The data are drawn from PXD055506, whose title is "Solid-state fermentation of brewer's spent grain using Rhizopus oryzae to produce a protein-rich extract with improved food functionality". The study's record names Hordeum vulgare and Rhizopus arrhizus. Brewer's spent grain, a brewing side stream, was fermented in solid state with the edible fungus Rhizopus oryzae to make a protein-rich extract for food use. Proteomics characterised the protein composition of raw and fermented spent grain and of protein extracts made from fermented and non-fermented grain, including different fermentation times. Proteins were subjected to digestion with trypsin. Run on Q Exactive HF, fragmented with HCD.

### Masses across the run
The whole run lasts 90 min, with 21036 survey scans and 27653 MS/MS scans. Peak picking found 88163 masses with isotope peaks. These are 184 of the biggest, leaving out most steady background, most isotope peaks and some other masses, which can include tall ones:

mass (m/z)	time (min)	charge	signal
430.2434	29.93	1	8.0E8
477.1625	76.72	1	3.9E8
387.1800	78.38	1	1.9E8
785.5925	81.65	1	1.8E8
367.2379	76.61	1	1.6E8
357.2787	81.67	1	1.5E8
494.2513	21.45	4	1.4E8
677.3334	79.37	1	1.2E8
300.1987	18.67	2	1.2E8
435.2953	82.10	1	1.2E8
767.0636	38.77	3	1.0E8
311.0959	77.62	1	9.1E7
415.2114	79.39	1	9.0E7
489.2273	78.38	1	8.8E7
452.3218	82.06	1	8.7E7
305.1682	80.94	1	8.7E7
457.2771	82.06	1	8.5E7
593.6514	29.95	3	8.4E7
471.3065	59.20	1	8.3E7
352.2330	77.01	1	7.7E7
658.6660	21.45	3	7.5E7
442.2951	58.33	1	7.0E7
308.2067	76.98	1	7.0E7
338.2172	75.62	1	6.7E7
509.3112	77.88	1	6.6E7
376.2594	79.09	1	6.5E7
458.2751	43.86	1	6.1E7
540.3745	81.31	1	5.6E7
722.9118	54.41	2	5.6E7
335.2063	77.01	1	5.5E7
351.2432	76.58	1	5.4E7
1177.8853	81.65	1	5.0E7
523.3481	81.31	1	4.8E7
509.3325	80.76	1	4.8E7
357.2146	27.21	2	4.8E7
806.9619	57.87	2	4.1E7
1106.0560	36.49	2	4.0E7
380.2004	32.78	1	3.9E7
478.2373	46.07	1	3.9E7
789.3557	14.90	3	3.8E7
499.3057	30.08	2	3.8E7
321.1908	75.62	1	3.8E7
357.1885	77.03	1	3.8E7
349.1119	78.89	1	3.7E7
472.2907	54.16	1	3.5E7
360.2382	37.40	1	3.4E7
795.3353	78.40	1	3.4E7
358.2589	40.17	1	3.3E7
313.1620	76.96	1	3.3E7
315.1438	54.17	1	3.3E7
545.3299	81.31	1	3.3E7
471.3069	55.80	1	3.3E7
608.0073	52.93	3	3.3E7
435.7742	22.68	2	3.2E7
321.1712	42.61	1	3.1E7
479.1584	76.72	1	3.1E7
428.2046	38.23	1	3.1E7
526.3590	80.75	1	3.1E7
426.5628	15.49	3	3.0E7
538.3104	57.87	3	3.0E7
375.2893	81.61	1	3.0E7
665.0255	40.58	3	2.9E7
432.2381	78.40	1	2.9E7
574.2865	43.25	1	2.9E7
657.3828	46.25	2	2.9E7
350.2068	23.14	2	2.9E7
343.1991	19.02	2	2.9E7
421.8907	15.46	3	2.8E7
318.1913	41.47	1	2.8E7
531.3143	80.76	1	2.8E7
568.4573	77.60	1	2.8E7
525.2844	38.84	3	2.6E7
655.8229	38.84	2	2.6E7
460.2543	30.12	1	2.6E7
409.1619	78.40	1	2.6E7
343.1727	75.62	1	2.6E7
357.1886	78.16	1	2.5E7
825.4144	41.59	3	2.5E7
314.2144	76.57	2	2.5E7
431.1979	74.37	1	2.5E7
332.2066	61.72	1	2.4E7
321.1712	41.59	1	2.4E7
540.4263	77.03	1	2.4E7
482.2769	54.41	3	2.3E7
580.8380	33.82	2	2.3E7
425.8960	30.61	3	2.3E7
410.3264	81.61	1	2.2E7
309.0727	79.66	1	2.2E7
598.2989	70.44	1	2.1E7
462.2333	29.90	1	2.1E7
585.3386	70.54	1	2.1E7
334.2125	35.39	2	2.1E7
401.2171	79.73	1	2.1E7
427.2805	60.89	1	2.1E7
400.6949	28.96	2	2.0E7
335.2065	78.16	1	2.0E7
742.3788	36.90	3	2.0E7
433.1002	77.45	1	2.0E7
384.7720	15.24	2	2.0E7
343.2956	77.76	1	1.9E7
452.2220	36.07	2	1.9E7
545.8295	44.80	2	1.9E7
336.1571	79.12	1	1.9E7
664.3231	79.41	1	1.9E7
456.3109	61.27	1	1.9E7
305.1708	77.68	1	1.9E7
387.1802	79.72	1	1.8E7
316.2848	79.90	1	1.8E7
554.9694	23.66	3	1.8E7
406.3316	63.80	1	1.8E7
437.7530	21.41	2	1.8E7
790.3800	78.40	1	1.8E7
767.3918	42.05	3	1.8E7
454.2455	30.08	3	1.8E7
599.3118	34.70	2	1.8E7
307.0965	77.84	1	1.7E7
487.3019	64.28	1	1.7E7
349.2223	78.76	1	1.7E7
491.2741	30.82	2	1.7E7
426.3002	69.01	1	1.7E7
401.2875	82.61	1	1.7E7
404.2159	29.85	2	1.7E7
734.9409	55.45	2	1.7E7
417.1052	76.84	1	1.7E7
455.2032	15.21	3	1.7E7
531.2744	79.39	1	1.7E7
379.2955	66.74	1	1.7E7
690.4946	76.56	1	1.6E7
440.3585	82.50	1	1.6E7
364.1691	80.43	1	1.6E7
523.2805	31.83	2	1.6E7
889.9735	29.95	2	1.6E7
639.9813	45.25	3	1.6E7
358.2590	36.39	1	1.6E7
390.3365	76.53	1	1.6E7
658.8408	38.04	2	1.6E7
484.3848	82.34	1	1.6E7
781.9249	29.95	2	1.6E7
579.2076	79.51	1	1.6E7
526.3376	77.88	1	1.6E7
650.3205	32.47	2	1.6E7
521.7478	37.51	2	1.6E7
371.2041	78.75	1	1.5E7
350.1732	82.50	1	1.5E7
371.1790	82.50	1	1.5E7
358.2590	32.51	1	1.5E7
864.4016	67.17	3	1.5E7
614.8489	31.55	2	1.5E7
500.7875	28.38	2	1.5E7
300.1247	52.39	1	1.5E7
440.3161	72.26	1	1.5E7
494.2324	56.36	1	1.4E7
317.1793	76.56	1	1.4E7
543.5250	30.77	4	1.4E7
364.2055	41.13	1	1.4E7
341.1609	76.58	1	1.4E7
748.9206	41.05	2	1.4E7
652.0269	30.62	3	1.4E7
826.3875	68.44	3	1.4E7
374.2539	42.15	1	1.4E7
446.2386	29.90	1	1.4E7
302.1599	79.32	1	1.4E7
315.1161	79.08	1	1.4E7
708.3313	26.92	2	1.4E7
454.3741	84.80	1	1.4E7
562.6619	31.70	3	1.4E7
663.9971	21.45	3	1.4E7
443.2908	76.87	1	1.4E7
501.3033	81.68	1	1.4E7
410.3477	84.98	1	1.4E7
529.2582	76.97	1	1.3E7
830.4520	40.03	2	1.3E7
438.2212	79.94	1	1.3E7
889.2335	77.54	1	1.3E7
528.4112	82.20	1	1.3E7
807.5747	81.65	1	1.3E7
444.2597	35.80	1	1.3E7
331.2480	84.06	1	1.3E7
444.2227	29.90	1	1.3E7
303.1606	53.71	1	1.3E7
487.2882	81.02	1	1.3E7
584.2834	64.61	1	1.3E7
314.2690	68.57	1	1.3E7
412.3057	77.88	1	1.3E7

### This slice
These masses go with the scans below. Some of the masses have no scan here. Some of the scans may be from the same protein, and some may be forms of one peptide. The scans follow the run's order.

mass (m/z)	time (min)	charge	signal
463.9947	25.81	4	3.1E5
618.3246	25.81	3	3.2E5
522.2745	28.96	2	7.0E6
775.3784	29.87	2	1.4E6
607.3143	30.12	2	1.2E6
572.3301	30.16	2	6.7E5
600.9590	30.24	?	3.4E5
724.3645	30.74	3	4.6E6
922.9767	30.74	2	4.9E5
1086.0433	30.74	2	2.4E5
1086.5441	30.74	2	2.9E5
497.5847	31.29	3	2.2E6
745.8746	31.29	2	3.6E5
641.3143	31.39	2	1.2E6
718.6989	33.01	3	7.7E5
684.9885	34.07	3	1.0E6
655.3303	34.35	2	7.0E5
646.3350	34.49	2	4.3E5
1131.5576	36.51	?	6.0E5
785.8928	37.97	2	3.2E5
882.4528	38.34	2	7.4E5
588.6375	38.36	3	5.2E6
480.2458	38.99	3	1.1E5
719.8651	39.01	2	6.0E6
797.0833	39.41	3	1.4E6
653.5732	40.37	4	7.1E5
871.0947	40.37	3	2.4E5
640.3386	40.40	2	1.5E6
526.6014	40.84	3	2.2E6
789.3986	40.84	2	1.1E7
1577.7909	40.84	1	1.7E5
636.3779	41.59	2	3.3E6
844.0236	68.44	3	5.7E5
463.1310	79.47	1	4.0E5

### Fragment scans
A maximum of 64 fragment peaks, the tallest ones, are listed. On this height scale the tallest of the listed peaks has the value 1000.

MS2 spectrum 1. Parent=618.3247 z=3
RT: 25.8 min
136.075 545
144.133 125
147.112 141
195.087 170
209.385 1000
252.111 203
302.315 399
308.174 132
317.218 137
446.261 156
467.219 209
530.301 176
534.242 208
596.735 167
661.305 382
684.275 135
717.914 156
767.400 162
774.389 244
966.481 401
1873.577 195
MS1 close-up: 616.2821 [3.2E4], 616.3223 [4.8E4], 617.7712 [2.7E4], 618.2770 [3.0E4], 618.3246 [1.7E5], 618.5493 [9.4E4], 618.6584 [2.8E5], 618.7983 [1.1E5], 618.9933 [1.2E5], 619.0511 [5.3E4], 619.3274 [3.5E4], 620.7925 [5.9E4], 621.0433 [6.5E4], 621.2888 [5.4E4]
Labelled peaks: immonium Y 136.075 | y1 147.112 | b2 195.087 | b3 308.174 | y3 317.218 | y4 446.261 | b6 661.305 | y7 767.400 | b7 774.389 | y10 966.481
Plausible peptides:
1) GHLSHELIAGAASYEAVK (confident)
Source protein: CipC protein (G6F64_001226, A0A9P6XIU8)

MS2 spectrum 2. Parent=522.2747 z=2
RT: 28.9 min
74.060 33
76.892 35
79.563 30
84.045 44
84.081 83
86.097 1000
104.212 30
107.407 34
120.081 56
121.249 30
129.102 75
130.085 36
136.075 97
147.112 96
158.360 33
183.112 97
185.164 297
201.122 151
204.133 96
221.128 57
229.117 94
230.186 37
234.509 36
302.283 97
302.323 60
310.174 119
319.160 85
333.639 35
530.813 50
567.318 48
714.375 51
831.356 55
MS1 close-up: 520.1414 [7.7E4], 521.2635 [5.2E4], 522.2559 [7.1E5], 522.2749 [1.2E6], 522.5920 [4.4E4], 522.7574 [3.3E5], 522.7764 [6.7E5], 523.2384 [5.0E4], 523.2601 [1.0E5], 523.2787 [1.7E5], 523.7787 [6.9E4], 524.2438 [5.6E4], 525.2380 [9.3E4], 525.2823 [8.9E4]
Labelled peaks: immonium T 74.060 | immonium K-17 84.081 | immonium L/I 86.097 | immonium F 120.081 | y1-18 129.102 | y1-17 130.085 | immonium Y 136.075 | y1 147.112 | a2 201.122 | b2 229.117 | y2 310.174 | y5 567.318 | y6 714.375
Plausible peptides:
1) LDTFSAVYK (confident)
Source protein: 40S ribosomal protein S7 (G6F51_007487, A0A9P7C9F8)

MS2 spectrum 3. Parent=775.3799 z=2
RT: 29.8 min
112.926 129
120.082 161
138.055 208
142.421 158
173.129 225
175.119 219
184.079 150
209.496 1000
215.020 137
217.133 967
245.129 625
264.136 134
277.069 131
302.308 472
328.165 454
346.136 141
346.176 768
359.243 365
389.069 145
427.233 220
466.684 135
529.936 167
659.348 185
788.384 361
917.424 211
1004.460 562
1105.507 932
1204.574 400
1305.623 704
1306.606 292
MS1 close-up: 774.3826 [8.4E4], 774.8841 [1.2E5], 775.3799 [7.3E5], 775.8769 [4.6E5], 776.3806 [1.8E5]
Labelled peaks: immonium F 120.082 | y1 175.119 | a2 217.133 | b2 245.129 | b3-18 328.165 | b3 346.176 | y3 359.243 | b4-18 427.233 | y6 659.348 | y7 788.384 | y8 917.424 | y9 1004.460 | y10 1105.507 | y11 1204.574 | y12 1305.623
Plausible peptides:
1) PFTVTSEEANDLAR (confident)
Source protein: Oxidoreductase (G6F51_008321, A0A9P6Y6P6)

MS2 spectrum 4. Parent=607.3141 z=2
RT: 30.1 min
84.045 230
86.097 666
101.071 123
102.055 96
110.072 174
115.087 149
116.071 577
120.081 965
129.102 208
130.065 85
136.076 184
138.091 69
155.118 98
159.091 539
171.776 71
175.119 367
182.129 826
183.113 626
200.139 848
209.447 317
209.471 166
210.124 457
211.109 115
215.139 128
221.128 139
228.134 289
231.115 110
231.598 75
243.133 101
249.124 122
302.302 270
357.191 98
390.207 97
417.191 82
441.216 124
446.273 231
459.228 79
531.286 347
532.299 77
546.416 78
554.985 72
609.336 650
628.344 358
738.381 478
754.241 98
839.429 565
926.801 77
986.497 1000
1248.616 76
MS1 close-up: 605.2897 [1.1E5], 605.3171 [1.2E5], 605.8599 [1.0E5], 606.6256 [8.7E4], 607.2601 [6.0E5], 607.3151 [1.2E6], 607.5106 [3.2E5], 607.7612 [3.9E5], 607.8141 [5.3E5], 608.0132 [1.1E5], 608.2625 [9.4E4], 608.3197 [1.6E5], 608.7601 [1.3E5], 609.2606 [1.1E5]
Labelled peaks: immonium E-18 84.045 | immonium L/I 86.097 | a1 101.071 | immonium E 102.055 | immonium F 120.081 | immonium Y 136.076 | y1 175.119 | a2 200.139 | b2-18 210.124 | b2-17 211.109 | int FT-28 221.128 | b2 228.134 | int FT-18 231.115 | int FT 249.124 | b3-18 357.191 | y4 446.273 | b4-17 459.228 | y5 609.336 | y6 738.381 | y7 839.429 | y8 986.497
Plausible peptides:
1) QVFTEYSALR (confident)
Source protein: 4-hydroxyphenylpyruvate dioxygenase (G6F64_001979, A0A9P6XH18)

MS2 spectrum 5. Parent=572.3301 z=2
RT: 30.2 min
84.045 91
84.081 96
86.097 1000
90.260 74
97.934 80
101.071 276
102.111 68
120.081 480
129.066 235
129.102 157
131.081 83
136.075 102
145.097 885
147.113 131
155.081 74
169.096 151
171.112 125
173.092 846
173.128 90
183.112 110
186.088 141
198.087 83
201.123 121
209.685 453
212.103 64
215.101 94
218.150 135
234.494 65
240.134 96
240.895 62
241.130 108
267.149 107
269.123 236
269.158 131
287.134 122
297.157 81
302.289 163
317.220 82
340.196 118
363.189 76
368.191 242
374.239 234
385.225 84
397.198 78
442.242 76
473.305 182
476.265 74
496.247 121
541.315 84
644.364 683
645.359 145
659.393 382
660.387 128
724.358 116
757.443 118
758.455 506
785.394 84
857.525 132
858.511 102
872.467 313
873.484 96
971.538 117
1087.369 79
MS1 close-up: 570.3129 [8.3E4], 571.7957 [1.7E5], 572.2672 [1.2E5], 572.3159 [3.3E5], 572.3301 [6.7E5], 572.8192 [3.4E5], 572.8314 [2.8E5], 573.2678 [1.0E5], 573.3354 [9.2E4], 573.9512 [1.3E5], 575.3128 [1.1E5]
Labelled peaks: immonium K-17 84.081 | a2 101.071 | b2 129.066 | y1-18 129.102 | y1 147.113 | b3 186.088 | y2-17 201.123 | y2 218.150 | b4-18 269.123 | b4 287.134 | y3 317.220 | b5-18 368.191 | y4 374.239 | int VVW 385.225 | int VWVG 442.242 | y5 473.305 | y6 659.393 | y7 758.455 | y8 857.525
Plausible peptides:
1) AGGTVVWVGVAK (confident)
Source protein: Enoyl reductase (ER) domain-containing protein (G6F51_006048, A0A9P7CBK6)

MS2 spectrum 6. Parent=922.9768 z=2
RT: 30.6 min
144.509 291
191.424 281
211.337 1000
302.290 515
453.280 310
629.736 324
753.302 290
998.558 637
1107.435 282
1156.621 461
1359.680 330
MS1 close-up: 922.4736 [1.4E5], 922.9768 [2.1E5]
Labelled peaks: y9 998.558 | y11 1156.621
Plausible peptides:
1) VTADVSDGTPEAQTLAIR via the M+1 peak (tentative)
Source protein: RanBD1 domain-containing protein (G6F64_003410, A0A9P6XES8), if the peptide is right

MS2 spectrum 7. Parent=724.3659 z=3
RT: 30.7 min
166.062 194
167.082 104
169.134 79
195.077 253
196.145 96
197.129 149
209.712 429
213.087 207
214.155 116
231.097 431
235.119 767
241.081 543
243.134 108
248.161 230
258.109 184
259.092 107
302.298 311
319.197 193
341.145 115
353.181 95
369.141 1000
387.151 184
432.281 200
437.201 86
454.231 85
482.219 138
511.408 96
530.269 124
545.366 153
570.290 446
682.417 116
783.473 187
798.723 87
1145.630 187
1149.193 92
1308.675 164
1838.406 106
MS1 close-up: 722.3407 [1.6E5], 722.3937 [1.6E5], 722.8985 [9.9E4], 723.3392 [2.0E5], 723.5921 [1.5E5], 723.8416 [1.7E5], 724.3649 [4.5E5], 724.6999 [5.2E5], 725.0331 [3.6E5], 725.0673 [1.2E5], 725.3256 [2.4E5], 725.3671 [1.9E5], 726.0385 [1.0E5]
Labelled peaks: a2 231.097 | int PH 235.119 | b2-18 241.081 | int IE 243.134 | y2 248.161 | int EQ 258.109 | b2 259.092 | y3 319.197 | b3-18 369.141 | b3 387.151 | y4 432.281 | b4-18 482.219 | y5 545.366 | y6 682.417 | y7 783.473 | y10 1145.630
Plausible peptides:
1) EEQIEPHYNTFTHILATK (confident)
Source protein: Enoyl reductase (ER) domain-containing protein (G6F64_004233, A0A9P6XCS4)

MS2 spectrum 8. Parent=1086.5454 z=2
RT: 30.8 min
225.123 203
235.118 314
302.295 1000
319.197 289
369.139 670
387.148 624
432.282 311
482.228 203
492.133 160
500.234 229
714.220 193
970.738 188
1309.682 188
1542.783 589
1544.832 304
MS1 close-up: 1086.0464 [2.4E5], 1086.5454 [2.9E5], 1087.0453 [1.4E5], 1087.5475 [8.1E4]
Labelled peaks: int PH 235.118 | y3 319.197 | b3-18 369.139 | b3 387.148 | y4 432.282 | b4-18 482.228 | b4 500.234
Plausible peptides:
1) EEQIEPHYNTFTHILATK via the M+1 peak (fairly confident)
Source protein: Enoyl reductase (ER) domain-containing protein (G6F64_004233, A0A9P6XCS4)

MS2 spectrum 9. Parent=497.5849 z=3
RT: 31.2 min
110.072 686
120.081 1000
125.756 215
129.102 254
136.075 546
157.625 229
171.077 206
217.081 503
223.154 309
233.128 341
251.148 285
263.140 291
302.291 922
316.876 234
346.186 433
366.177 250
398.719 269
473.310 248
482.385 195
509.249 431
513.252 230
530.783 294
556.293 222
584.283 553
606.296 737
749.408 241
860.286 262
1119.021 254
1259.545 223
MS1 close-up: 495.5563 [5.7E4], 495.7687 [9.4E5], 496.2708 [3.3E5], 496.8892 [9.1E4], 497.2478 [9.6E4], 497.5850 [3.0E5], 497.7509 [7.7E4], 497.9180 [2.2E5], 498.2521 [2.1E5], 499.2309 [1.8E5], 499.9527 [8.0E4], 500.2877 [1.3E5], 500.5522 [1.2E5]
Labelled peaks: immonium H 110.072 | immonium F 120.081 | immonium Y 136.075 | a2 223.154 | b2 251.148 | y4 346.186 | b3 366.177 | y5 509.249 | b4 513.252 | b5 584.283 | y6 606.296
Plausible peptides:
1) HIDFALTSPYGGGR (confident)
Source protein: 40S ribosomal protein S9 (G6F64_001614, A0A9P6XIL7)

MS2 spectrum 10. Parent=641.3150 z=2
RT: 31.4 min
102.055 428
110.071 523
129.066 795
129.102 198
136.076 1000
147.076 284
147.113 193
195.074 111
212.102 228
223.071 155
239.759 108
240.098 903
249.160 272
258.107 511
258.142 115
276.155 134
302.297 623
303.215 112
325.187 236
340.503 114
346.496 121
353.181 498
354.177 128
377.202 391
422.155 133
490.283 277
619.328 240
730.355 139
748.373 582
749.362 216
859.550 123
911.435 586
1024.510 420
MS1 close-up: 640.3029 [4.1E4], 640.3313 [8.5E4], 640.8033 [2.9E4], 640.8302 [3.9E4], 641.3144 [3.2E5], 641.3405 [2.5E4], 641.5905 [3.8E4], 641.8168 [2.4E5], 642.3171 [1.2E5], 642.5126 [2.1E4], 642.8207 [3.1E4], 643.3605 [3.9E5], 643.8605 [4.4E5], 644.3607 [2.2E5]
Labelled peaks: a1 102.055 | y1-18 129.102 | immonium Y 136.076 | y1 147.113 | b2-18 240.098 | b2 258.107 | y2-18 258.142 | y2 276.155 | b3-18 353.181 | y3 377.202 | int YEE 422.155 | y4 490.283 | y5 619.328 | y6-18 730.355 | y6 748.373 | y7 911.435 | y8 1024.510
Plausible peptides:
1) EQLYEELTEK (confident)
Source protein: Tropomyosin (G6F51_000989, A0A9P7BWQ4)

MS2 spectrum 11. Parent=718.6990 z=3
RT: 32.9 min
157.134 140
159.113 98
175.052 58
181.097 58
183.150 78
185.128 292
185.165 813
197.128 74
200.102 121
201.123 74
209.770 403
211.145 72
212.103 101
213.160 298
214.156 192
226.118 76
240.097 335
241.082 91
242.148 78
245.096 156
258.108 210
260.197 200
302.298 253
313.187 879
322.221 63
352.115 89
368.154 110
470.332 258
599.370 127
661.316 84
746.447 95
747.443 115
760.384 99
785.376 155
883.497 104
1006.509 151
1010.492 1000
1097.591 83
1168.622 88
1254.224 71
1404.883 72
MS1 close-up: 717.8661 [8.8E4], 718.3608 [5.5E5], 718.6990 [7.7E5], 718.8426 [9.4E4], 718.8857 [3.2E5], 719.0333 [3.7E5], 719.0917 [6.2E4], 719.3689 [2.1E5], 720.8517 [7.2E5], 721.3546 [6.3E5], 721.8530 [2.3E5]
Labelled peaks: a2 185.165 | b2 213.160 | y2 260.197 | y4 470.332 | y5 599.370 | y6 746.447 | y7 883.497 | y9 1097.591 | y10 1168.622
Plausible peptides:
1) IVEQQEEEADVHFEPIIK via the M+1 peak (fairly confident)
Source protein: RanBD1 domain-containing protein (G6F64_003410, A0A9P6XES8)

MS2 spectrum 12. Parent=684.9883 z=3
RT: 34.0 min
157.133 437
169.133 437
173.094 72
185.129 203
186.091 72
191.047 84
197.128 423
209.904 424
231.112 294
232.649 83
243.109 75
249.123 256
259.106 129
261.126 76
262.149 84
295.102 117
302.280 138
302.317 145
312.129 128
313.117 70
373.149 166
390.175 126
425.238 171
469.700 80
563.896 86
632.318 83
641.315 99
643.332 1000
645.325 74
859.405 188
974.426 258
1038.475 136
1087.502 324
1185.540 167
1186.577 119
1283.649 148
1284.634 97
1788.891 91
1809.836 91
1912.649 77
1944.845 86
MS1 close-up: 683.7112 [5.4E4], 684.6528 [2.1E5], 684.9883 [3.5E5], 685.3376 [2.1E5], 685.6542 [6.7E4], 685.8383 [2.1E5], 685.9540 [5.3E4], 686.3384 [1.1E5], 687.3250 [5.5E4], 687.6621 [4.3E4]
Labelled peaks: a2 249.123 | b2-18 259.106 | y2 262.149 | b3-18 373.149 | int FNQ 390.175 | int PVID 425.238 | y5 643.332 | y7 859.405 | y8 974.426 | y9 1087.502 | y10 1186.577 | y11 1283.649
Plausible peptides:
1) EFNQSYPVIDTDPHFSR via the M+1 peak (fairly confident)
Source protein: Uncharacterized protein (G6F51_007580, A0A9P7C9B1)

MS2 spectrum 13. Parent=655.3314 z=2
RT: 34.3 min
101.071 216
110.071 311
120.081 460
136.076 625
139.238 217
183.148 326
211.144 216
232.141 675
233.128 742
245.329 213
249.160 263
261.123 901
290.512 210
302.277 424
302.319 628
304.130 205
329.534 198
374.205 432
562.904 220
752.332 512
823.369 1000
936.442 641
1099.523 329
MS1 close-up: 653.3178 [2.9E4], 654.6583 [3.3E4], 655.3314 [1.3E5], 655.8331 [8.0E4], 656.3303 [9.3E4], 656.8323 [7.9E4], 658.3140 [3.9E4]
Labelled peaks: immonium F 120.081 | immonium Y 136.076 | a2 183.148 | b2 211.144 | y2 232.141 | int PY-28 233.128 | int PY 261.123 | b3 374.205 | y8 752.332 | y9 823.369 | y10 936.442 | y11 1099.523
Plausible peptides:
1) IPYIASGGFGDGR (fairly confident)
Source protein: 2-nitropropane dioxygenase (G6F64_004979, A0A9P6XBQ6)

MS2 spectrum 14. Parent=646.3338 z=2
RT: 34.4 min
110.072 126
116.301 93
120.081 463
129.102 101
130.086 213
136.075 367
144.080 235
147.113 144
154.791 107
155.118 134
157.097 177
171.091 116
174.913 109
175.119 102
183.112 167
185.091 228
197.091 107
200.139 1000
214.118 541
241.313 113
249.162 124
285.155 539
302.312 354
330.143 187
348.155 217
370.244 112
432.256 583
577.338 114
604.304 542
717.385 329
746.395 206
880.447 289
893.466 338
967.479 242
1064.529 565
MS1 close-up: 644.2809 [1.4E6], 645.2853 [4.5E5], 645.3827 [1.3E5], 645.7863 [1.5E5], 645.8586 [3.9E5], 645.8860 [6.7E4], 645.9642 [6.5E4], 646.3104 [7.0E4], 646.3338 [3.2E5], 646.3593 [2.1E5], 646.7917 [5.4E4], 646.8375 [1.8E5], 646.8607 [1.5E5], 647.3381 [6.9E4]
Labelled peaks: immonium Y 136.075 | int PS-28 157.097 | y1 175.119 | int PS 185.091 | a2 200.139 | int PSY-18 330.143 | int PSY 348.155 | y4 432.256 | y6 604.304 | y7 717.385 | y8 880.447 | y9 967.479 | y10 1064.529
Plausible peptides:
1) NLPSYLGN(+0.98)SIGR (confident)
Source protein: Glucoamylase 1 (P07683)

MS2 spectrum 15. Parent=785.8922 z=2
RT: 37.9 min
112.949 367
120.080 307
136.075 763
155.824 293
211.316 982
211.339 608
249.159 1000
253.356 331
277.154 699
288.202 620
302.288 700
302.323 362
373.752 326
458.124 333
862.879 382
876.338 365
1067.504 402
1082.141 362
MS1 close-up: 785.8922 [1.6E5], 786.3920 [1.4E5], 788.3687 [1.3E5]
Labelled peaks: immonium F 120.080 | immonium Y 136.075 | a2 249.159 | b2 277.154 | y2 288.202 | y9 1067.504
Plausible peptides:
1) YLVQDTFTEADIR (fairly confident)
Source protein: GST C-terminal domain-containing protein (G6F51_011688, A0A9P7C499)

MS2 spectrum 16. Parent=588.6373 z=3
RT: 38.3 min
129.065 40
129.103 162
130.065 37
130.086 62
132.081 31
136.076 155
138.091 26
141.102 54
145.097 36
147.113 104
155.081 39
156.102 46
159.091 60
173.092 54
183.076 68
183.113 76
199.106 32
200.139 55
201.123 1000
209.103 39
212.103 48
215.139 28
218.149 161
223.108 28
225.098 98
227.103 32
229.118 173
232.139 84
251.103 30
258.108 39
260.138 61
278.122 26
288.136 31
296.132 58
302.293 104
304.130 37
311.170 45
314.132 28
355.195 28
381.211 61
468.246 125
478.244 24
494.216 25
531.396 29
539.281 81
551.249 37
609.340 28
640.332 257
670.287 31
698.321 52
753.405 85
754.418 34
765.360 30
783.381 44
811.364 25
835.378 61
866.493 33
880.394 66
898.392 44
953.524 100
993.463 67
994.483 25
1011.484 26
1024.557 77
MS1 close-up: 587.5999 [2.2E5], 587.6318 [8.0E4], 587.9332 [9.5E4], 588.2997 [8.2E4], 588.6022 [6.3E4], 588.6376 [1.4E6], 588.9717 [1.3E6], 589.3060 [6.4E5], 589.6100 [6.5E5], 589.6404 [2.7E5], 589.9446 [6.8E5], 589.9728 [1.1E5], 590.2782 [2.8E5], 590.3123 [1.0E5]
Labelled peaks: y1-18 129.103 | y1-17 130.086 | immonium Y 136.076 | int TA-28 145.097 | y1 147.113 | int TA-18 155.081 | immonium W 159.091 | int TA 173.092 | y2-18 200.139 | a2 201.123 | int HA 209.103 | int LT 215.139 | y2 218.149 | int SY-28 223.108 | int SH 225.098 | b2 229.118 | int SY 251.103 | int SHA-18 278.122 | int SHA 296.132 | y3 381.211 | y4 468.246 | y5 539.281 | y6 640.332 | y7 753.405 | b7 811.364 | y8 866.493 | b8-18 880.394 | b8 898.392 | y9 953.524 | b9-18 993.463 | b9 1011.484 | y10 1024.557
Plausible peptides:
1) DLTWSHASLITASYAK (confident)
Source protein: Glucoamylase 1 (P07683)

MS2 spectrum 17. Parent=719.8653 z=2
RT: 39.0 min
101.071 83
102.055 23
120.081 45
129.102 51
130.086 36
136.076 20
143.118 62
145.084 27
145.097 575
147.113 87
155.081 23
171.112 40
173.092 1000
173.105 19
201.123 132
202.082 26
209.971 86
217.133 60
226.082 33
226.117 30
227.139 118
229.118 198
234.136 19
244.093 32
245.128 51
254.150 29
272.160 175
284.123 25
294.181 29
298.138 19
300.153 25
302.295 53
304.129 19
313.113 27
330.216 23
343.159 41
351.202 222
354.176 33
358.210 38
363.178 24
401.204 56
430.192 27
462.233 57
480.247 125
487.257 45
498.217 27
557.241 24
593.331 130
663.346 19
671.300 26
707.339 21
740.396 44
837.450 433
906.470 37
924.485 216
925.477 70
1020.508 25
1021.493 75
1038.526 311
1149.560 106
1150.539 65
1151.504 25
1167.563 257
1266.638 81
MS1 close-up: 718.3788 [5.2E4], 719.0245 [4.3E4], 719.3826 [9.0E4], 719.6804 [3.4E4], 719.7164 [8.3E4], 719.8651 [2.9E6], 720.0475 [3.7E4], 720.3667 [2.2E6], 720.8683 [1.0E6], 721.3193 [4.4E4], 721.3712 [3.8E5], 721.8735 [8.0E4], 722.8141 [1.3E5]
Labelled peaks: immonium E 102.055 | immonium F 120.081 | y1-18 129.102 | y1-17 130.086 | int AV-28 143.118 | a2 145.097 | y1 147.113 | b2-18 155.081 | int AV 171.112 | b2 173.092 | int VE-28 201.123 | int NS 202.082 | int PF-28 217.133 | int EN-18 226.082 | int VE 229.118 | int EN 244.093 | int PF 245.128 | b3-18 254.150 | b3 272.160 | y2 294.181 | int AVE 300.153 | int VEN 343.159 | y3 351.202 | int PFL 358.210 | b4 401.204 | int VENS 430.192 | y4-18 462.233 | y4 480.247 | int PFLE 487.257 | b5-17 498.217 | y5 593.331 | y6 740.396 | y7 837.450 | y8-18 906.470 | y8 924.485 | y9-18 1020.508 | y9-17 1021.493 | y9 1038.526 | y10-18 1149.560 | y10-17 1150.539 | y10 1167.563 | y11 1266.638
Plausible peptides:
1) TAVENSPFLEGFK (confident)
Source protein: Heat shock protein 90 (G6F64_010944, A0A9P6X0A0)

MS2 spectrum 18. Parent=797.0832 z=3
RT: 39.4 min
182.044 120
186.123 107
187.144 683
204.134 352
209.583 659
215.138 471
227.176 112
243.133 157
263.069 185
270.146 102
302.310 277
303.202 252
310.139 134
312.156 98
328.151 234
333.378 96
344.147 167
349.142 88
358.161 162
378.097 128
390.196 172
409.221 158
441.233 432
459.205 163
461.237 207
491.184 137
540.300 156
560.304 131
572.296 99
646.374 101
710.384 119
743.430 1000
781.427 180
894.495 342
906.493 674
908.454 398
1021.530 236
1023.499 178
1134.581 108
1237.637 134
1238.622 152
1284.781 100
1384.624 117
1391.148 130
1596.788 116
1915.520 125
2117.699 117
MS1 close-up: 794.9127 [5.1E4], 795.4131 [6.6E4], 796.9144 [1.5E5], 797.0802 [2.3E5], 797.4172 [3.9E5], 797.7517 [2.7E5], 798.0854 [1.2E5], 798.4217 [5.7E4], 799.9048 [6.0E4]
Labelled peaks: y2-18 186.123 | a2 187.144 | y2 204.134 | b2 215.138 | int IL 227.176 | int EI 243.133 | int DM(+15.99) 263.069 | y3 303.202 | int PTE-18 310.139 | int PTE 328.151 | int LDD 344.147 | int DDM(+15.99) 378.097 | int TAVH 409.221 | int PTEI 441.233 | int VYPT 461.237 | int LDDM(+15.99) 491.184 | int PTEIV 540.300 | y6 646.374 | b7 710.384 | y7 743.430 | b8 781.427 | b9 894.495 | y8 906.493 | y10-18 1134.581 | b12 1237.637
Plausible peptides:
1) TLTAVHSAILDDM(+15.99)VYPTEIVGK (fairly confident)
Source protein: 40S ribosomal protein S7 (G6F51_007487, A0A9P7C9F8)

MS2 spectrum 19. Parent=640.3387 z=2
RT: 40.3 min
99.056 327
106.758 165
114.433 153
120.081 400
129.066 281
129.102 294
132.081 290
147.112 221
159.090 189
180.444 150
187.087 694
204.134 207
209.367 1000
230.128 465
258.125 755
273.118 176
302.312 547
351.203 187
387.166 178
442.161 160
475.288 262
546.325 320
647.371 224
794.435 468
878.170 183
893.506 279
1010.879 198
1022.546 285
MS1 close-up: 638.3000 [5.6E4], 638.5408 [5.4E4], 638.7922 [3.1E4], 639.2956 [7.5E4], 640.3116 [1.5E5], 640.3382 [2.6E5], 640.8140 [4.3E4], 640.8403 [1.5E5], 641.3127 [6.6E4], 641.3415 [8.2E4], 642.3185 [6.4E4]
Labelled peaks: immonium F 120.081 | int AG 129.066 | y1-18 129.102 | y1 147.112 | immonium W 159.090 | a2 230.128 | b2 258.125 | b3 387.166 | y5 475.288 | y6 546.325 | y7 647.371 | y8 794.435 | y9 893.506 | y10 1022.546
Plausible peptides:
1) AWEVFTAGTGLK (confident)
Source protein: Enoyl reductase (ER) domain-containing protein (G6F51_006048, A0A9P7CBK6)

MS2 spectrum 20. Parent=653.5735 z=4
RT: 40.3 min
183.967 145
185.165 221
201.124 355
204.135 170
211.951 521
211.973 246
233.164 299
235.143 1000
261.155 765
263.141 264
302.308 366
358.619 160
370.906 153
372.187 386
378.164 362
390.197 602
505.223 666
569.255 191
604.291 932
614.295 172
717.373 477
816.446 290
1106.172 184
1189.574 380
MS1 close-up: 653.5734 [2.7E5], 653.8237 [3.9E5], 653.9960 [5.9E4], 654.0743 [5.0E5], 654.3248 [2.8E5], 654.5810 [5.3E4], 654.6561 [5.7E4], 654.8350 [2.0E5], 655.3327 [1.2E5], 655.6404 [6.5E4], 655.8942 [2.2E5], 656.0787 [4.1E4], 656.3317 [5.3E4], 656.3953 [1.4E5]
Labelled peaks: y2 204.135 | a2 235.143 | y3 261.155 | b2 263.141 | y4-18 372.187 | b3 378.164 | y4 390.197 | y5 505.223 | int PGGEEV 569.255 | y6 604.291 | y7 717.373 | y8 816.446 | b10 1189.574
Plausible peptides:
1) VYDITHFIAEHPGGEEVLVDEGGK (fairly confident)
Source protein: Cytochrome b5 heme-binding domain-containing protein (G6F64_004699, A0A9P6XC06)

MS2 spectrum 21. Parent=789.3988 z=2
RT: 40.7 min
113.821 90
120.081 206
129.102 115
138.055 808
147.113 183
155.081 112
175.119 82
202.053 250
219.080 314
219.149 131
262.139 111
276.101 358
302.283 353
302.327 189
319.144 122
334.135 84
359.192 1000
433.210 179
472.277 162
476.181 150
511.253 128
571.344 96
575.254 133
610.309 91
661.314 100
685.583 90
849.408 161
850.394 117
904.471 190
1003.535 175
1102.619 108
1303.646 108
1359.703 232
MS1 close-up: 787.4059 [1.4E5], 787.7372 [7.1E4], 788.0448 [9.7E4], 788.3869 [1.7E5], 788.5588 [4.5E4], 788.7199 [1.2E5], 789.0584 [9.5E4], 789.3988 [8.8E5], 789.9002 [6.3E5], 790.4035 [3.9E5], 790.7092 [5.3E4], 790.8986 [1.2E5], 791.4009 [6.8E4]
Labelled peaks: immonium F 120.081 | y1-18 129.102 | y1 147.113 | b2-64 155.081 | b2 219.080 | y2 262.139 | b3 276.101 | y3 359.192 | int VAFD 433.210 | y4 472.277 | b5 476.181 | b6-64 511.253 | y5 571.344 | b6 575.254 | y8 904.471 | y9 1003.535 | y10 1102.619 | y13 1359.703
Plausible peptides:
1) AM(+15.99)GAEVVAFDVIPDK (confident)
Source protein: Enoyl reductase (ER) domain-containing protein (G6F64_004233, A0A9P6XCS4)

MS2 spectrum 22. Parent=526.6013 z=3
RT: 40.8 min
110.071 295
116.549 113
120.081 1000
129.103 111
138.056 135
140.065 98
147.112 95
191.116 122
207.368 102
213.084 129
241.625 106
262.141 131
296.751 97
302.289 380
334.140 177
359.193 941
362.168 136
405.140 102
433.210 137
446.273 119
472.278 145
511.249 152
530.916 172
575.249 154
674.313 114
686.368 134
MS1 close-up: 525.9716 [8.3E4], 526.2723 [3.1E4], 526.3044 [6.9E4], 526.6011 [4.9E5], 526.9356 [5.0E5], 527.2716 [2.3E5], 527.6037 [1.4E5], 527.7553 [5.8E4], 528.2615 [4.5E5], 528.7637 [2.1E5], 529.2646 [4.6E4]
The same neutral mass as scan 21, in a different charge state and at about the same time. The peaks in common include that scan's b6, y1, y2, y3 and y4.
Labelled peaks: immonium F 120.081 | y1-18 129.103 | y1 147.112 | y2 262.141 | int AFD 334.140 | y3 359.193 | int FDV 362.168 | int VAFD 433.210 | y4 472.278 | b6-64 511.249 | b6 575.249 | b7 674.313 | y6 686.368
Plausible peptides:
1) AM(+15.99)GAEVVAFDVIPDK (confident)
Source protein: Enoyl reductase (ER) domain-containing protein (G6F64_004233, A0A9P6XCS4)

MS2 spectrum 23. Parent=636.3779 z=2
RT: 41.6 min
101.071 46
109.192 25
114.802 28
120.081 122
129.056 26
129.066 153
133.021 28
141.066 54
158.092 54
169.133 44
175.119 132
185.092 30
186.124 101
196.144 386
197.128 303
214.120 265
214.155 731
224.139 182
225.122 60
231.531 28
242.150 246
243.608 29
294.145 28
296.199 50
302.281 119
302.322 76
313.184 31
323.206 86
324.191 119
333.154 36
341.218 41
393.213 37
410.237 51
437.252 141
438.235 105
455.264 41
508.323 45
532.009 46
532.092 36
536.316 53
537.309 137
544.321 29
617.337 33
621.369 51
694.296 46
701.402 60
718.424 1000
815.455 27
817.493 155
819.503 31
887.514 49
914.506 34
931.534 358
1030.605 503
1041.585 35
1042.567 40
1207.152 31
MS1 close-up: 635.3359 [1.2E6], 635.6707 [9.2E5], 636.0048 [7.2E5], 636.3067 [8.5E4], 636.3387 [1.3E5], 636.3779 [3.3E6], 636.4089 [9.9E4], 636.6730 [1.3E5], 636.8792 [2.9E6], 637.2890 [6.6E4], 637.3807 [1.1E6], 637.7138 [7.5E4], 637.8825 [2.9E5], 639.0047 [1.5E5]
Labelled peaks: a1 101.071 | immonium F 120.081 | y1-17 158.092 | int VP-28 169.133 | y1 175.119 | int PS 185.092 | int VN-28 186.124 | int VP 197.128 | int VN 214.120 | a2 214.155 | b2-18 224.139 | b2-17 225.122 | b2 242.150 | b3-18 323.206 | b3-17 324.191 | b3 341.218 | int VNVP 410.237 | b4-18 437.252 | b4-17 438.235 | b4 455.264 | b5-18 536.316 | y5 621.369 | y6-17 701.402 | y6 718.424 | y7 817.493 | y8-17 914.506 | y8 931.534 | y9 1030.605
Plausible peptides:
1) QIVNVPSFIVR (confident)
Source protein: 40S ribosomal protein S9 (G6F64_001614, A0A9P6XIL7)

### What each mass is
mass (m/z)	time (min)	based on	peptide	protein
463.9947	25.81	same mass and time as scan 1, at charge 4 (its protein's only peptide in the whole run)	GHLSHELIAGAASYEAVK	CipC protein (A0A9P6XIU8) (rests on one peptide)
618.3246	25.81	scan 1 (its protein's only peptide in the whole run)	GHLSHELIAGAASYEAVK	CipC protein (A0A9P6XIU8) (rests on one peptide)
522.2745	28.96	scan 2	LDTFSAVYK	40S ribosomal protein S7 (A0A9P7C9F8)
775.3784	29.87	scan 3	PFTVTSEEANDLAR	Oxidoreductase (A0A9P6Y6P6)
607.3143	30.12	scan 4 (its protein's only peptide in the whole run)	QVFTEYSALR	4-hydroxyphenylpyruvate dioxygenase (A0A9P6XH18) (rests on one peptide)
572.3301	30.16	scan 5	AGGTVVWVGVAK	Enoyl reductase (ER) domain-containing protein (A0A9P7CBK6)
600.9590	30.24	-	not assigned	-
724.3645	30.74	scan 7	EEQIEPHYNTFTHILATK	Enoyl reductase (ER) domain-containing protein (A0A9P6XCS4)
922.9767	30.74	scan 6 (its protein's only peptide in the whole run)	VTADVSDGTPEAQTLAIR via the M+1 peak (uncertain)	RanBD1 domain-containing protein (A0A9P6XES8), if the peptide is right (rests on one peptide)
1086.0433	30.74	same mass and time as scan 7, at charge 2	EEQIEPHYNTFTHILATK	Enoyl reductase (ER) domain-containing protein (A0A9P6XCS4)
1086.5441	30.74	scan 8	EEQIEPHYNTFTHILATK via the M+1 peak	Enoyl reductase (ER) domain-containing protein (A0A9P6XCS4)
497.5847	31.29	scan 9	HIDFALTSPYGGGR	40S ribosomal protein S9 (A0A9P6XIL7)
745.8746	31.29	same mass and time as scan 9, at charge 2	HIDFALTSPYGGGR	40S ribosomal protein S9 (A0A9P6XIL7)
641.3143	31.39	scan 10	EQLYEELTEK	Tropomyosin (A0A9P7BWQ4)
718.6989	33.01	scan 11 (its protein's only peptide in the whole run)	IVEQQEEEADVHFEPIIK via the M+1 peak	RanBD1 domain-containing protein (A0A9P6XES8) (rests on one peptide)
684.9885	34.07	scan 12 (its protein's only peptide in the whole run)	EFNQSYPVIDTDPHFSR via the M+1 peak	Uncharacterized protein (A0A9P7C9B1) (rests on one peptide)
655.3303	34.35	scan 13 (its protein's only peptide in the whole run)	IPYIASGGFGDGR	2-nitropropane dioxygenase (A0A9P6XBQ6) (rests on one peptide)
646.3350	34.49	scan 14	NLPSYLGN(+0.98)SIGR	Glucoamylase 1 (P07683)
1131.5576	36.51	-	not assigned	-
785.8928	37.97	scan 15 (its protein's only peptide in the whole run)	YLVQDTFTEADIR	GST C-terminal domain-containing protein (A0A9P7C499) (rests on one peptide)
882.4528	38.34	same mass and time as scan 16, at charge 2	DLTWSHASLITASYAK	Glucoamylase 1 (P07683)
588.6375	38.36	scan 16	DLTWSHASLITASYAK	Glucoamylase 1 (P07683)
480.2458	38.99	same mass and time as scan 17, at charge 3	TAVENSPFLEGFK	Heat shock protein 90 (A0A9P6X0A0)
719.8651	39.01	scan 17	TAVENSPFLEGFK	Heat shock protein 90 (A0A9P6X0A0)
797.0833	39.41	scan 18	TLTAVHSAILDDM(+15.99)VYPTEIVGK	40S ribosomal protein S7 (A0A9P7C9F8)
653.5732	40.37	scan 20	VYDITHFIAEHPGGEEVLVDEGGK	Cytochrome b5 heme-binding domain-containing protein (A0A9P6XC06)
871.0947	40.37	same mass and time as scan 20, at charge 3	VYDITHFIAEHPGGEEVLVDEGGK	Cytochrome b5 heme-binding domain-containing protein (A0A9P6XC06)
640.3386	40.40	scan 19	AWEVFTAGTGLK	Enoyl reductase (ER) domain-containing protein (A0A9P7CBK6)
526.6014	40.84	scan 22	AM(+15.99)GAEVVAFDVIPDK	Enoyl reductase (ER) domain-containing protein (A0A9P6XCS4)
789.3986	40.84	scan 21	AM(+15.99)GAEVVAFDVIPDK	Enoyl reductase (ER) domain-containing protein (A0A9P6XCS4)
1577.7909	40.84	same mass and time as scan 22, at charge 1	AM(+15.99)GAEVVAFDVIPDK	Enoyl reductase (ER) domain-containing protein (A0A9P6XCS4)
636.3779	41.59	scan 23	QIVNVPSFIVR	40S ribosomal protein S9 (A0A9P6XIL7)
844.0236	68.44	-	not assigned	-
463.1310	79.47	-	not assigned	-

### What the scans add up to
- Scans 2 and 18: 2 peptides of 40S ribosomal protein S7 (G6F51_007487, A0A9P7C9F8). These scans cover residues 117-138 and 166-174 of its 192 residues.
- Scans 5 and 19: 2 peptides of Enoyl reductase (ER) domain-containing protein (G6F51_006048, A0A9P7CBK6). These scans cover residues 257-268 and 327-338 of its 343 residues.
- Scans 7, 8, 21 and 22: 2 peptides of Enoyl reductase (ER) domain-containing protein (G6F64_004233, A0A9P6XCS4). These scans cover residues 200-214 and 232-249 of its 348 residues.
- Scans 9 and 23: 2 peptides of 40S ribosomal protein S9 (G6F64_001614, A0A9P6XIL7). These scans cover residues 139-149 and 155-168 of its 191 residues.
- Scans 14 and 16: 2 peptides of Glucoamylase 1 (P07683). These scans cover residues 457-468 and 583-598 of its 604 residues.